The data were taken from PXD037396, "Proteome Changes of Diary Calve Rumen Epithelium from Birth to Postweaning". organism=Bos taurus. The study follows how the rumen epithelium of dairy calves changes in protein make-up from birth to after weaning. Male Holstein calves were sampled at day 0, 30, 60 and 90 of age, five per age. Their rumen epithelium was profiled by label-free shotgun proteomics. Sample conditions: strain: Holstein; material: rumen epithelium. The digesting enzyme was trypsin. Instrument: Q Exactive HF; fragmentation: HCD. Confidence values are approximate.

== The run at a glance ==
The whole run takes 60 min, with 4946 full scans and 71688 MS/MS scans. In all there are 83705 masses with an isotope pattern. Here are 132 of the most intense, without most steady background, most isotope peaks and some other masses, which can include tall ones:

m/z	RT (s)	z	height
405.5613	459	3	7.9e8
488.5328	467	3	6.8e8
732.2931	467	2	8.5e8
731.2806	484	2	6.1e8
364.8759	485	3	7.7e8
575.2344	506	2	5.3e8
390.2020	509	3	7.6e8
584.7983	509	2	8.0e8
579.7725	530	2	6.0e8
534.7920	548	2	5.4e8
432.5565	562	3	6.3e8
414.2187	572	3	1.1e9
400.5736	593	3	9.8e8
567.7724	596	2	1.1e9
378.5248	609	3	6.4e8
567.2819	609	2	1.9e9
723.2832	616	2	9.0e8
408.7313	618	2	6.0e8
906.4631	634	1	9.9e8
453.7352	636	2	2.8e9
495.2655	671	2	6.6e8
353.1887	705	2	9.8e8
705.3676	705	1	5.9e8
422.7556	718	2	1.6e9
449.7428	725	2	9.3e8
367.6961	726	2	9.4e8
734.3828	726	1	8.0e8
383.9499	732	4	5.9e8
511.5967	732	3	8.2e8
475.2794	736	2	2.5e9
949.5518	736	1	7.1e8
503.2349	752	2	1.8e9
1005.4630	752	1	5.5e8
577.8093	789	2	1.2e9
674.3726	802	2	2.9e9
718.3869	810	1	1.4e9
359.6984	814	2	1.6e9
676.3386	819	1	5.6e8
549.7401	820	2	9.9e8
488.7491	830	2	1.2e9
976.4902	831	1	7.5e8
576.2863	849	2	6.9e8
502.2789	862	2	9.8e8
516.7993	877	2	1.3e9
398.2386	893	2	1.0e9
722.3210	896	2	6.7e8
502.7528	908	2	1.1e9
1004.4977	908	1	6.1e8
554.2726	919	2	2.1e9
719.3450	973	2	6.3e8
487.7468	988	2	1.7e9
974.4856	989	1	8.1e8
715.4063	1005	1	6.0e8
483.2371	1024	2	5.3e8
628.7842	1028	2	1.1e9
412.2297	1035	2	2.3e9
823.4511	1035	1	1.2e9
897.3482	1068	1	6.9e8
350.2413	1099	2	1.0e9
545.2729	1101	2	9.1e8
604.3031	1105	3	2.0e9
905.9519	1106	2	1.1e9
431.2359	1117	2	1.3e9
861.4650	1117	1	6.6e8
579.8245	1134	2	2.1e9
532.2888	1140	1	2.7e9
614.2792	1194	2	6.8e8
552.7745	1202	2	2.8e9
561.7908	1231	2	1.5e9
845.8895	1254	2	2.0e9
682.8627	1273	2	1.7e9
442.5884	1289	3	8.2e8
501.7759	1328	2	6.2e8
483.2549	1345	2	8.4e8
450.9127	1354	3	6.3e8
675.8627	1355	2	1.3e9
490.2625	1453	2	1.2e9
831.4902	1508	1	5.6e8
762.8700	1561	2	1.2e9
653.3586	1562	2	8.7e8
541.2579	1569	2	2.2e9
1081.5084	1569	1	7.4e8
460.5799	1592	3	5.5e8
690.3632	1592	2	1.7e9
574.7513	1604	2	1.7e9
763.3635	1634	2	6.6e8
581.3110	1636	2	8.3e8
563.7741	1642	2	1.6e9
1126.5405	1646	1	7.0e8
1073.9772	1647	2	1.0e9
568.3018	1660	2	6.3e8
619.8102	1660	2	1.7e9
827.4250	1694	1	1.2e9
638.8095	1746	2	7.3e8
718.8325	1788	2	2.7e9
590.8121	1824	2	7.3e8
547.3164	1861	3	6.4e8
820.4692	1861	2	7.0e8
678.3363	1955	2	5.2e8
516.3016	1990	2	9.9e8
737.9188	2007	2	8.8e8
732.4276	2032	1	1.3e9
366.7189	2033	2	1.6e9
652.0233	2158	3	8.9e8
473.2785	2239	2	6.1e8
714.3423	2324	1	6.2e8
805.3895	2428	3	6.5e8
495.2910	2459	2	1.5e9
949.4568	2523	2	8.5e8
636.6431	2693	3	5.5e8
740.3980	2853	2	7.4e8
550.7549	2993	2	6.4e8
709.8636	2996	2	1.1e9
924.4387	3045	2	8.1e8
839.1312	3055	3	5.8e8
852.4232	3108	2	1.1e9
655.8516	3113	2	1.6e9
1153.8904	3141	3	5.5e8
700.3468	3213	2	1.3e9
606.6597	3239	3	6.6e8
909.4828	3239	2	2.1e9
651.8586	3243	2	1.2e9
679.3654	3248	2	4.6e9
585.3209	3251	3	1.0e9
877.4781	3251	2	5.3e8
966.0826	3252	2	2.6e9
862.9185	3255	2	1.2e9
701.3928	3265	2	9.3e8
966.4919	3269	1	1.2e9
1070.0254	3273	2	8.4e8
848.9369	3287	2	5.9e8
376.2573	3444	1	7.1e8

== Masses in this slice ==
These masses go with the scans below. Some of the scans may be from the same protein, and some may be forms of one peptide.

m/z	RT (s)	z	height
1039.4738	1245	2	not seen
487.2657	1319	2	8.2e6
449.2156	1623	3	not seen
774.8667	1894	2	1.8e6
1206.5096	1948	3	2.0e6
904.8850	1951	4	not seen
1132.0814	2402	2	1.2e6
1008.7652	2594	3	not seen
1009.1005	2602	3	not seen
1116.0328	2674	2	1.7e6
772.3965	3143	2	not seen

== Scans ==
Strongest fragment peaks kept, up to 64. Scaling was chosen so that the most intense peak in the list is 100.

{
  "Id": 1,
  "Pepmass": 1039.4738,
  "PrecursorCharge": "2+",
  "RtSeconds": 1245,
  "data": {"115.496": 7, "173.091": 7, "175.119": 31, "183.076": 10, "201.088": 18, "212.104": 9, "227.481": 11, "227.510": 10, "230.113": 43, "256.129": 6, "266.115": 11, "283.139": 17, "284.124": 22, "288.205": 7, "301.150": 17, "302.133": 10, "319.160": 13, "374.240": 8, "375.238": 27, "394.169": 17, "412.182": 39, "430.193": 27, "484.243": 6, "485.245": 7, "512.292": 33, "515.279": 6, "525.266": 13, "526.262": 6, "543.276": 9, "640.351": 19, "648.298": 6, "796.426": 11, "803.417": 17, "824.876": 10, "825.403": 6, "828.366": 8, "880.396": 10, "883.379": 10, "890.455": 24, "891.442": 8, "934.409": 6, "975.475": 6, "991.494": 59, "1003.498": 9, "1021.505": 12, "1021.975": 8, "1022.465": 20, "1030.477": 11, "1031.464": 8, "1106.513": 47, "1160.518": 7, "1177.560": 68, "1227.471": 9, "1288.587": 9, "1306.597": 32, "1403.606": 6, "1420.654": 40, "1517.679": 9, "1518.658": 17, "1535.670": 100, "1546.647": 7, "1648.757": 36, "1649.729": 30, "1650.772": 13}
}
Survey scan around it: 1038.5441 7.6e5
Best match: EATQIDNEADTSYQHSLR
Confidence: 0.99
Other candidates: none
Fragment assignments:
- 173.091: a2
- 175.119: y1
- 183.076: b2-H2O
- 201.088: b2
- 212.104: int(TQ-H2O)
- 230.113: int(TQ)
- 283.139: int(ATQ-H2O)
- 284.124: b3-H2O
- 288.205: y2
- 301.150: int(ATQ)
- 302.133: b3
- 375.238: y3
- 412.182: b4-H2O
- 430.193: b4
- 512.292: y4
- 515.279: a5
- 525.266: b5-H2O
- 543.276: b5
- 640.351: y5
- 803.417: y6
- 824.876: y14++
- 880.396: y15-NH3++
- 883.379: b8-H2O
- 890.455: y7
- 991.494: y8
- 1030.477: p-H2O++
- 1106.513: y9
- 1160.518: y10-NH3
- 1177.560: y10
- 1288.587: y11-H2O
- 1306.597: y11
- 1403.606: y12-NH3
- 1420.654: y12
- 1517.679: y13-H2O
- 1518.658: y13-NH3
- 1535.670: y13
- 1648.757: y14

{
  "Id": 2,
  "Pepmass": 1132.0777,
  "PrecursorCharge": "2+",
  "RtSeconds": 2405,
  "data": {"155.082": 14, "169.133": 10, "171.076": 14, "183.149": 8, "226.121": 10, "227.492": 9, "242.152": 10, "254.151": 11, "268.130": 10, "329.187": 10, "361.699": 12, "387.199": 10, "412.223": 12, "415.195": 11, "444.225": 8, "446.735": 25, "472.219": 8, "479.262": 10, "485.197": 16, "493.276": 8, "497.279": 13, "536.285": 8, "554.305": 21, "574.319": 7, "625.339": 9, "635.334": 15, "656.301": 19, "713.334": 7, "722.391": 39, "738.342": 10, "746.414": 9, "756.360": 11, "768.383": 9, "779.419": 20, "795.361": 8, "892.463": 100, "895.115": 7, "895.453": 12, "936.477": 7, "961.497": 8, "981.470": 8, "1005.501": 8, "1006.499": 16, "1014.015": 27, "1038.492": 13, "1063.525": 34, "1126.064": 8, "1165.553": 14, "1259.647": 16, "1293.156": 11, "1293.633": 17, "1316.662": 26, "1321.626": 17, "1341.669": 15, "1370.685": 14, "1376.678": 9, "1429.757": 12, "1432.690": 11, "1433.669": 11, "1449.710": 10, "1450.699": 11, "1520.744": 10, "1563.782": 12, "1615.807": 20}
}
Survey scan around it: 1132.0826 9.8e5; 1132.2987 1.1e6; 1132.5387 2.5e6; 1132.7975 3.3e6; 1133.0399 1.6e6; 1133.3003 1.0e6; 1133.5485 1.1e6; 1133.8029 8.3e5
Best match: LLSSATQLQGVNDQSFQVEAK
Confidence: 0.90
Other candidates: none
Fragment assignments:
- 329.187: y3-H2O
- 574.319: y5
- 936.477: y8
- 1165.553: y10
- 1321.626: y12
- 1432.690: y13-NH3
- 1449.710: y13

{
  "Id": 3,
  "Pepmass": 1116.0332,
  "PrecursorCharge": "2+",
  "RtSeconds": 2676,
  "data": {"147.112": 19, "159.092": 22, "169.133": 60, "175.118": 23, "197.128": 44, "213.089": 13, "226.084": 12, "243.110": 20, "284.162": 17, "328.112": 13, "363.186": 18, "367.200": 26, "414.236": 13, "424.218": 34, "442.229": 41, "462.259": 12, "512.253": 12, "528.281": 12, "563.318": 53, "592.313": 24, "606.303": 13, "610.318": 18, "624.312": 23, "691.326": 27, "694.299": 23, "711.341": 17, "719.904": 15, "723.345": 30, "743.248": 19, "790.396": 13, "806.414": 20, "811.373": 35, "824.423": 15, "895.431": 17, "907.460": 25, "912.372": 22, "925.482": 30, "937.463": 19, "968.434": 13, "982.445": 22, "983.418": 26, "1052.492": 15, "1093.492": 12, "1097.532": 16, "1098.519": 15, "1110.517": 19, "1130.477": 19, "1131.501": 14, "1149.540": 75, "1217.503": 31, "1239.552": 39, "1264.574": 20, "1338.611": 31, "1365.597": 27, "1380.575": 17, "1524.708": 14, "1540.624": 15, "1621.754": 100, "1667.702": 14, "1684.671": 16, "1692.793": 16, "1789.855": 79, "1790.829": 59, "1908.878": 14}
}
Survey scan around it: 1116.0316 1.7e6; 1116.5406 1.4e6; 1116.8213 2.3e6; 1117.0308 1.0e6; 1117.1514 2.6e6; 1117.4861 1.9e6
Best match: PVSGTPAPWVEQC[Carbamidomethyl]VC[Carbamidomethyl]PVGYK
Confidence: 0.99
Other candidates: none
Fragment assignments:
- 147.112: y1
- 159.092: Imm-W
- 169.133: a2
- 197.128: b2
- 284.162: b3
- 367.200: y3
- 414.236: a5
- 424.218: b5-H2O
- 442.229: b5
- 512.253: int(PWVE)
- 563.318: y5
- 592.313: b7-H2O
- 610.318: b7
- 723.345: y6
- 811.373: y13++
- 895.431: y15++
- 982.445: y8
- 1093.492: y9-NH3
- 1110.517: y9
- 1239.552: y10
- 1338.611: y11
- 1524.708: y12
- 1621.754: y13
- 1692.793: y14
- 1789.855: y15

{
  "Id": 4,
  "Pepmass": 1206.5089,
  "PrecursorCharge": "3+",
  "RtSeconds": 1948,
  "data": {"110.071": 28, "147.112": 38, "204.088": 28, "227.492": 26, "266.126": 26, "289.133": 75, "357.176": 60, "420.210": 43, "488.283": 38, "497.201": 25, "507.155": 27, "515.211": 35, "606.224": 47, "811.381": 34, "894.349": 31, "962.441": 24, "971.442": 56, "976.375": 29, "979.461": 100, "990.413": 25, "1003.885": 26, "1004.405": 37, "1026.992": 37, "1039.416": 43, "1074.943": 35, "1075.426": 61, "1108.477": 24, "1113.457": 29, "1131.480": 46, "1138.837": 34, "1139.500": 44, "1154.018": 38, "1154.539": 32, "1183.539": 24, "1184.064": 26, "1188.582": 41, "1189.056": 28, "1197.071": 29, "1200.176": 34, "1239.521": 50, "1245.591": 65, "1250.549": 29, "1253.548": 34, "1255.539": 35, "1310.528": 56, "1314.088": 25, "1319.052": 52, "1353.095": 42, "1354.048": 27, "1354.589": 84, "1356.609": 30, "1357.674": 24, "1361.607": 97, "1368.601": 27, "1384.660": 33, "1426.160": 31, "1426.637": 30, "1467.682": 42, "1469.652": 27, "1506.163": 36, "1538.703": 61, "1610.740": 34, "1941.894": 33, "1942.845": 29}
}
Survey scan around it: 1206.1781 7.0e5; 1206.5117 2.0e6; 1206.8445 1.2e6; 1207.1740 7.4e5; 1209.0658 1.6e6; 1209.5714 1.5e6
Best match: SDGSC[Carbamidomethyl]VC[Carbamidomethyl]KPGFDGLNC[Carbamidomethyl]DHAALTNC[Carbamidomethyl]PAC[Carbamidomethyl]YNQVK picked at isotope +2
Confidence: 0.90
Other candidates: none
Fragment assignments:
- 110.071: Imm-H
- 147.112: y1
- 289.133: int(C[Carbamidomethyl]K)
- 488.283: y4
- 507.155: b5
- 606.224: b6
- 811.381: y6
- 894.349: b8
- 962.441: y8-NH3
- 979.461: y8
- 1003.885: b18++
- 1039.416: b19++
- 1074.943: b20++
- 1131.480: b21++
- 1139.500: y9
- 1200.176: p-NH3+++
- 1253.548: y10
- 1310.528: b12
- 1319.052: b24++
- 1353.095: y24-NH3++
- 1354.589: y11
- 1361.607: y24++
- 1467.682: y12
- 1538.703: y13

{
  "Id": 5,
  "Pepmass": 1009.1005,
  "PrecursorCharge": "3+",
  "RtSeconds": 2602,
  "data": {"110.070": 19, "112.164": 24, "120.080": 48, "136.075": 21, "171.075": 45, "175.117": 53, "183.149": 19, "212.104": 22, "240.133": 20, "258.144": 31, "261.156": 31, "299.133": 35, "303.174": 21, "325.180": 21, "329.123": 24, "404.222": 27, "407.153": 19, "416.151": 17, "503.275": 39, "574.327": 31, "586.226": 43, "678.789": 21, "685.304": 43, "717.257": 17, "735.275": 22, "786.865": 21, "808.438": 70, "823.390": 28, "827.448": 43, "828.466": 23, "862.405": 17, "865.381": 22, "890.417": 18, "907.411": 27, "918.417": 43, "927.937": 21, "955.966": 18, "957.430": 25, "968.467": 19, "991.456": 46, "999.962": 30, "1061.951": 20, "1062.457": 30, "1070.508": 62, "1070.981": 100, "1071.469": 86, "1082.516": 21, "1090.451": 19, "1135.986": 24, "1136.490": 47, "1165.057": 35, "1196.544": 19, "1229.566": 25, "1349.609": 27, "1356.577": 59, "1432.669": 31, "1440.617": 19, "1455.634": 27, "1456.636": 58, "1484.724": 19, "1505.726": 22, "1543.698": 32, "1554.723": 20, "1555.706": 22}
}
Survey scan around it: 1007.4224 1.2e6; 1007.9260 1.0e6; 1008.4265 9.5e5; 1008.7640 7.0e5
Best match: N[Deamidated]GFSC[Carbamidomethyl]SVMPETEEVVC[Carbamidomethyl]NNC[Carbamidomethyl]PHGITGAR picked at isotope +2
Confidence: 0.80
Other candidates: NGFSC[Carbamidomethyl]SVMPETEEVVC[Carbamidomethyl]NNC[Carbamidomethyl]PHGITGAR picked at isotope +3 - 0.05
Either deamidation, or the instrument picked a heavier isotope.
Fragment assignments, taking the likeliest candidate:
- 110.070: Imm-H
- 120.080: Imm-F
- 175.117: y1
- 303.174: y3
- 404.222: y4
- 407.153: b4
- 574.327: y6
- 678.789: y12++
- 735.275: b7-H2O
- 808.438: y8
- 957.430: y17++
- 968.467: y9
- 1061.951: y19-NH3++
- 1062.457: y19-NH3++ isotope
- 1082.516: y10
- 1135.986: y20++
- 1136.490: y20++ isotope
- 1196.544: y11
- 1356.577: y12
- 1455.634: y13
- 1456.636: y13 isotope
- 1554.723: y14

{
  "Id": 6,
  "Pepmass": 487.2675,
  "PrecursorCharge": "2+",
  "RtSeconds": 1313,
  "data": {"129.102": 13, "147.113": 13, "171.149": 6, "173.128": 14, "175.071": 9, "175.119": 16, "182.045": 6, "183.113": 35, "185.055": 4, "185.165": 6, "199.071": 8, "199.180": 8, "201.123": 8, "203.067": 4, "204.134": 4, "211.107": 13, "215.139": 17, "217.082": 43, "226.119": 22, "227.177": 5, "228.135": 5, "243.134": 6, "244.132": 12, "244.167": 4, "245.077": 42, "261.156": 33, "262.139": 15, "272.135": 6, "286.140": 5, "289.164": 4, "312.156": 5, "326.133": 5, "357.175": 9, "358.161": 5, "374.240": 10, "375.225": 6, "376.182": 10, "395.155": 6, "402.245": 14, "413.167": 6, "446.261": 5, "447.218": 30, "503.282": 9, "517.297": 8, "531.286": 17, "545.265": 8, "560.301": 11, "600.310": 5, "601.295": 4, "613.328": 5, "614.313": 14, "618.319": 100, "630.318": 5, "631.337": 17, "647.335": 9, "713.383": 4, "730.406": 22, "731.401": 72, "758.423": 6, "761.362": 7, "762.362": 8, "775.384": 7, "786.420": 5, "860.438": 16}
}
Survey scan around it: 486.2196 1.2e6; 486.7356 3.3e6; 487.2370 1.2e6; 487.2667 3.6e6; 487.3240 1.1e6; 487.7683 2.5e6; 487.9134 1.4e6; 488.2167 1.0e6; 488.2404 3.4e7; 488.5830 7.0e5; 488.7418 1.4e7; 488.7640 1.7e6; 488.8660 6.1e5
Best match: GSVVQELGGK
Confidence: 0.99
Other candidates: none
Fragment assignments:
- 129.102: y1-H2O
- 147.113: y1
- 204.134: y2
- 226.119: b3-H2O
- 244.132: b3
- 261.156: y3
- 374.240: y4
- 503.282: y5
- 613.328: y6-H2O
- 614.313: y6-NH3
- 631.337: y6
- 713.383: b7
- 730.406: y7

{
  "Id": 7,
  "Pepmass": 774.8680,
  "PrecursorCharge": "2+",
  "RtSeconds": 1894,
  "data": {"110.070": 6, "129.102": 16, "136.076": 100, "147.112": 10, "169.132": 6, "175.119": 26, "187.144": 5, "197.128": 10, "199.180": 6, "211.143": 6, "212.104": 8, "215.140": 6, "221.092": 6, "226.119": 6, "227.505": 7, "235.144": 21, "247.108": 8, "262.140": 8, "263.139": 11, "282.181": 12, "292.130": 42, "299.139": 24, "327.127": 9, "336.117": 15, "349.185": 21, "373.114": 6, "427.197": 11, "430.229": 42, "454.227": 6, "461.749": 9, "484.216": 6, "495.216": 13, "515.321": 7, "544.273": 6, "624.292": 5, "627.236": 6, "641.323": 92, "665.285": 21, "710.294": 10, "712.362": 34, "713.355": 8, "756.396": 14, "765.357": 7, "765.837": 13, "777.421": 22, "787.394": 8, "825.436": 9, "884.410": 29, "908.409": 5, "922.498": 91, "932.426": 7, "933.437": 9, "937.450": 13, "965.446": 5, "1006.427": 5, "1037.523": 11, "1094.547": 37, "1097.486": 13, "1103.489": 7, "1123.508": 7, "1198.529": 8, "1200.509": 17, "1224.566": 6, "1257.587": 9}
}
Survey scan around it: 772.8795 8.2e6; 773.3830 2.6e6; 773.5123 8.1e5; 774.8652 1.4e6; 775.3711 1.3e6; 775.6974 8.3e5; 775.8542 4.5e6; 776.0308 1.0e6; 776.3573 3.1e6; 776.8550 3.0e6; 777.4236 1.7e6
Best match: AGYYGDPLAPNPADK
Confidence: 0.99
Other candidates: none
Fragment assignments:
- 129.102: y1-H2O
- 136.076: Imm-Y
- 147.112: y1
- 211.143: int(PL)
- 212.104: int(PN)
- 221.092: int(GY)
- 262.140: y2
- 282.181: int(PLA)
- 292.130: b3
- 336.117: int(YGD)
- 430.229: y4
- 461.749: y9++
- 495.216: int(PNPAD)
- 544.273: y5
- 624.292: y6-NH3
- 627.236: b6
- 641.323: y6
- 712.362: y7
- 825.436: y8
- 908.409: b9
- 922.498: y9
- 1037.523: y10
- 1094.547: y11
- 1198.529: b12-H2O
- 1257.587: y12

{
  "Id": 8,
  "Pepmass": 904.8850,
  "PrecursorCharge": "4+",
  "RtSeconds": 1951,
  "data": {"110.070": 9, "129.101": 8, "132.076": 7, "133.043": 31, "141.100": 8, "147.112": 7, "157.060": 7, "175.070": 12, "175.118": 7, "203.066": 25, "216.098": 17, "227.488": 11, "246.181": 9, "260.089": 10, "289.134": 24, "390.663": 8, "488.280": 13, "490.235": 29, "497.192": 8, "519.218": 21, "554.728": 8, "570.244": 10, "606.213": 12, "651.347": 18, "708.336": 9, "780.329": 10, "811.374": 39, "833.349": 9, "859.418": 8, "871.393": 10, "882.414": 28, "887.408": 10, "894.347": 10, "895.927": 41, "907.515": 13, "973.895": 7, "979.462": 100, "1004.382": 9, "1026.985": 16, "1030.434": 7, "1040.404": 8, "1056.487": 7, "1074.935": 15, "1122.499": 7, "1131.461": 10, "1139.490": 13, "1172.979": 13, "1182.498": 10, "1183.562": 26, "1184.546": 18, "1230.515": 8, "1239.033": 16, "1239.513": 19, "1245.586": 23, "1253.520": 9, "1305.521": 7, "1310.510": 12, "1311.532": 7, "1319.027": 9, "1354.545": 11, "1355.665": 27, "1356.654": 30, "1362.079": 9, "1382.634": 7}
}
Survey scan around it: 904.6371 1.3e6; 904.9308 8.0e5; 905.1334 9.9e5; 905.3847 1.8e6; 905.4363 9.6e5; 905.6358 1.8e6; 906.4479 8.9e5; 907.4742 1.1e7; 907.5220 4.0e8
Best match: SDGSC[Carbamidomethyl]VC[Carbamidomethyl]KPGFDGLNC[Carbamidomethyl]DHAALTNC[Carbamidomethyl]PAC[Carbamidomethyl]YNQVK picked at isotope +1
Confidence: 0.85
Other candidates: SDGSC[Carbamidomethyl]VC[Carbamidomethyl]KPGFDGLN[Deamidated]C[Carbamidomethyl]DHAALTNC[Carbamidomethyl]PAC[Carbamidomethyl]YNQVK - 0.05
Either deamidation, or the instrument picked a heavier isotope.
Fragment assignments, taking the likeliest candidate:
- 110.070: Imm-H
- 129.101: y1-H2O
- 133.043: Imm-C(cam)
- 147.112: y1
- 175.070: a2
- 203.066: b2
- 216.098: int(TN)
- 246.181: y2
- 260.089: b3
- 289.134: int(C[Carbamidomethyl]K)
- 488.280: y4
- 490.235: y8++
- 570.244: y9++
- 606.213: b6
- 651.347: y5
- 811.374: y6
- 882.414: y7
- 894.347: b8
- 979.462: y8
- 1074.935: b20++
- 1131.461: b21++
- 1139.490: y9
- 1172.979: b22-H2O++
- 1230.515: b23-NH3++
- 1239.033: b23++
- 1253.520: y10
- 1310.510: b12
- 1319.027: b24++

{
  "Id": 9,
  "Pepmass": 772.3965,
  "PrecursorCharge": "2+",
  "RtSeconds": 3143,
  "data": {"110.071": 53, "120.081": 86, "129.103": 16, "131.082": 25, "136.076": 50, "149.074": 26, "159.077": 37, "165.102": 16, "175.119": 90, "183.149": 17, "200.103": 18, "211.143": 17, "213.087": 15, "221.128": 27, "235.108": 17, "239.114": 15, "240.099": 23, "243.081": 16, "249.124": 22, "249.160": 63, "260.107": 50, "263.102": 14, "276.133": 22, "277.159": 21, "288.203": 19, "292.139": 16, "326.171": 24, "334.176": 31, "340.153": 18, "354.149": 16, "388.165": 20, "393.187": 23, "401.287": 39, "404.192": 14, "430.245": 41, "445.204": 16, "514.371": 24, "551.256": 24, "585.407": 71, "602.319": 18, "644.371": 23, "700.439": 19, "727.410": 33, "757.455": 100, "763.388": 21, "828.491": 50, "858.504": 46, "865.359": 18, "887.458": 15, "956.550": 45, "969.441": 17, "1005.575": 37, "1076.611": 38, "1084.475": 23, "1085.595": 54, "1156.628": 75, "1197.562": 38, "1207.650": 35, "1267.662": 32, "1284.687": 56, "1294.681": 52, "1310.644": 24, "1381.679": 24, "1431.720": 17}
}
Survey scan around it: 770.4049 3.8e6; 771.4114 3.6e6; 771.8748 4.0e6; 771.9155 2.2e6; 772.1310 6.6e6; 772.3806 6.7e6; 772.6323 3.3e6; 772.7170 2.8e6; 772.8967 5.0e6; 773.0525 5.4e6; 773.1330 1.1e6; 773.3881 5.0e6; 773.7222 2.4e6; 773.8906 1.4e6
Best match: MQQAEQALQDLLR
Confidence: 0.99
Other candidates: none
Fragment assignments:
- 175.119: y1
- 243.081: b2-NH3
- 260.107: b2
- 288.203: y2
- 388.165: b3
- 401.287: y3
- 644.371: y5
- 757.455: y6
- 763.388: p-H2O++
- 828.491: y7
- 956.550: y8
- 1085.595: y9
- 1156.628: y10
- 1267.662: y11-NH3
- 1284.687: y11

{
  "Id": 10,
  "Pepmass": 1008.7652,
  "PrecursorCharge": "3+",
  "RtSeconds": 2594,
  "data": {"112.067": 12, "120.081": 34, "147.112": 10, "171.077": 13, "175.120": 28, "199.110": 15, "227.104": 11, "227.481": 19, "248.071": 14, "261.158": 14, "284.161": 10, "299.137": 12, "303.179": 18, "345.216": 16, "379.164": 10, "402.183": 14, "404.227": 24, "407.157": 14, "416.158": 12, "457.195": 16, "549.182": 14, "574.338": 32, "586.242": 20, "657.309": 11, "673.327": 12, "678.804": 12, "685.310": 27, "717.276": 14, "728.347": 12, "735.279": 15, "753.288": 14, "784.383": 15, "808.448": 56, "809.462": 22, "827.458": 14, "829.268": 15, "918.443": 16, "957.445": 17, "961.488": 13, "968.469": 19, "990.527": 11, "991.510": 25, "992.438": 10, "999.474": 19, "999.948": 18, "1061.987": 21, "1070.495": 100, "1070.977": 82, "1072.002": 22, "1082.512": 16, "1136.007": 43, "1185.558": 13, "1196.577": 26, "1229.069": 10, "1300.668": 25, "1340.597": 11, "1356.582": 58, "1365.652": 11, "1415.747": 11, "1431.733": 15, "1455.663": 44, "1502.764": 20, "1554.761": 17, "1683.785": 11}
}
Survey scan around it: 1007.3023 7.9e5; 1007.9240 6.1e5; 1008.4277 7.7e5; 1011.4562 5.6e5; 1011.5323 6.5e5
Best match: N[Deamidated]GFSC[Carbamidomethyl]SVMPETEEVVC[Carbamidomethyl]NNC[Carbamidomethyl]PHGITGAR picked at isotope +1
Confidence: 0.90
Other candidates: none
Fragment assignments:
- 120.081: Imm-F
- 175.120: y1
- 199.110: int(PE-CO)
- 227.104: int(PE)
- 248.071: int(SC[Carbamidomethyl])
- 303.179: y3
- 379.164: a4
- 404.227: y4
- 407.157: b4
- 457.195: int(PETE)
- 549.182: b5-H2O
- 574.338: y6
- 586.242: int(PETEE)
- 678.804: y12++
- 685.310: int(PETEEV)
- 728.347: y13++
- 735.279: b7-H2O
- 753.288: b7
- 808.448: y8
- 957.445: y17++
- 968.469: y9
- 1061.987: y19-NH3++
- 1070.495: y19++
- 1082.512: y10
- 1136.007: y20++
- 1185.558: y21++
- 1196.577: y11
- 1229.069: y22++
- 1356.582: y12
- 1455.663: y13
- 1554.761: y14
- 1683.785: y15

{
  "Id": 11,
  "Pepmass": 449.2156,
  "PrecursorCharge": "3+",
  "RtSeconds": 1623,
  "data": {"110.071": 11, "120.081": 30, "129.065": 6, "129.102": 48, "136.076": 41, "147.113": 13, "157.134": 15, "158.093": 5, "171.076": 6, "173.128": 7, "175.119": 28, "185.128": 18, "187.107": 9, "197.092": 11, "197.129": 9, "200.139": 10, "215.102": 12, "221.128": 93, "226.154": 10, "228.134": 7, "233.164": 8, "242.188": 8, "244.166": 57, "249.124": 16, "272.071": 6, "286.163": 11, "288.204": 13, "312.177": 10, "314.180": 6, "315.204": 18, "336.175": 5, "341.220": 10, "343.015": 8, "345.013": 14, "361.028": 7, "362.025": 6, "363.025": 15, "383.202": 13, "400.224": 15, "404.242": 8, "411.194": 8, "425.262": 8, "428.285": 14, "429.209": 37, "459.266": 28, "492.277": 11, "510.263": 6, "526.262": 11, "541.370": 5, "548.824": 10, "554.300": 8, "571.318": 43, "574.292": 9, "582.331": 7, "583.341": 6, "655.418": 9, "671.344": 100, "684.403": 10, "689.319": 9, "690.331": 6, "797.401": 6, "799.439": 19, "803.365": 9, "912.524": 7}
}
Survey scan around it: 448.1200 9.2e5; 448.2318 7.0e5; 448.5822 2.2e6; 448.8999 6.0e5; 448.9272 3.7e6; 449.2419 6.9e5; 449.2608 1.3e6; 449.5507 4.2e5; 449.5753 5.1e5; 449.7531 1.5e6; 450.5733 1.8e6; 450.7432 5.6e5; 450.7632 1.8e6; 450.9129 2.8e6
Best match: QC[Carbamidomethyl]IFDQELHR
Confidence: 0.90
Other candidates: none
Fragment assignments:
- 110.071: Imm-H
- 120.081: Imm-F
- 158.093: y1-NH3
- 175.119: y1
- 272.071: b2-NH3
- 312.177: y2
- 425.262: y3
- 554.300: y4

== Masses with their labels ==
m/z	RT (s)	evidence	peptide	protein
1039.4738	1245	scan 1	EATQIDNEADTSYQHSLR	LAMC2
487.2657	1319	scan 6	GSVVQELGGK	LAMC2
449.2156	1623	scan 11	QC[Carbamidomethyl]IFDQELHR	LAMC2
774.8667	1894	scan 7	AGYYGDPLAPNPADK	LAMC2
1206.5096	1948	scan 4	SDGSC[Carbamidomethyl]VC[Carbamidomethyl]KPGFDGLNC[Carbamidomethyl]DHAALTNC[Carbamidomethyl]PAC[Carbamidomethyl]YNQVK picked at isotope +2	LAMC2
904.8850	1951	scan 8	SDGSC[Carbamidomethyl]VC[Carbamidomethyl]KPGFDGLNC[Carbamidomethyl]DHAALTNC[Carbamidomethyl]PAC[Carbamidomethyl]YNQVK picked at isotope +1	LAMC2
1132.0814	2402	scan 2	LLSSATQLQGVNDQSFQVEAK	LAMC2
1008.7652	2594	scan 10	N[Deamidated]GFSC[Carbamidomethyl]SVMPETEEVVC[Carbamidomethyl]NNC[Carbamidomethyl]PHGITGAR picked at isotope +1	LAMC2
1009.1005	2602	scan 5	N[Deamidated]GFSC[Carbamidomethyl]SVMPETEEVVC[Carbamidomethyl]NNC[Carbamidomethyl]PHGITGAR picked at isotope +2 (uncertain)	LAMC2
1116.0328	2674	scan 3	PVSGTPAPWVEQC[Carbamidomethyl]VC[Carbamidomethyl]PVGYK	LAMC2
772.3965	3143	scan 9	MQQAEQALQDLLR	LAMC2

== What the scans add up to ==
- Scans 1, 2, 3, 4, 5, 6, 7, 8, 9, 10 and 11: 9 peptides of Laminin subunit gamma-2 (LAMC2, A0AAA9ST58). These scans cover residues 36-45, 370-389, 466-492, 555-569, 587-618, 654-666, 809-818 and 832-870 of its 1191 residues.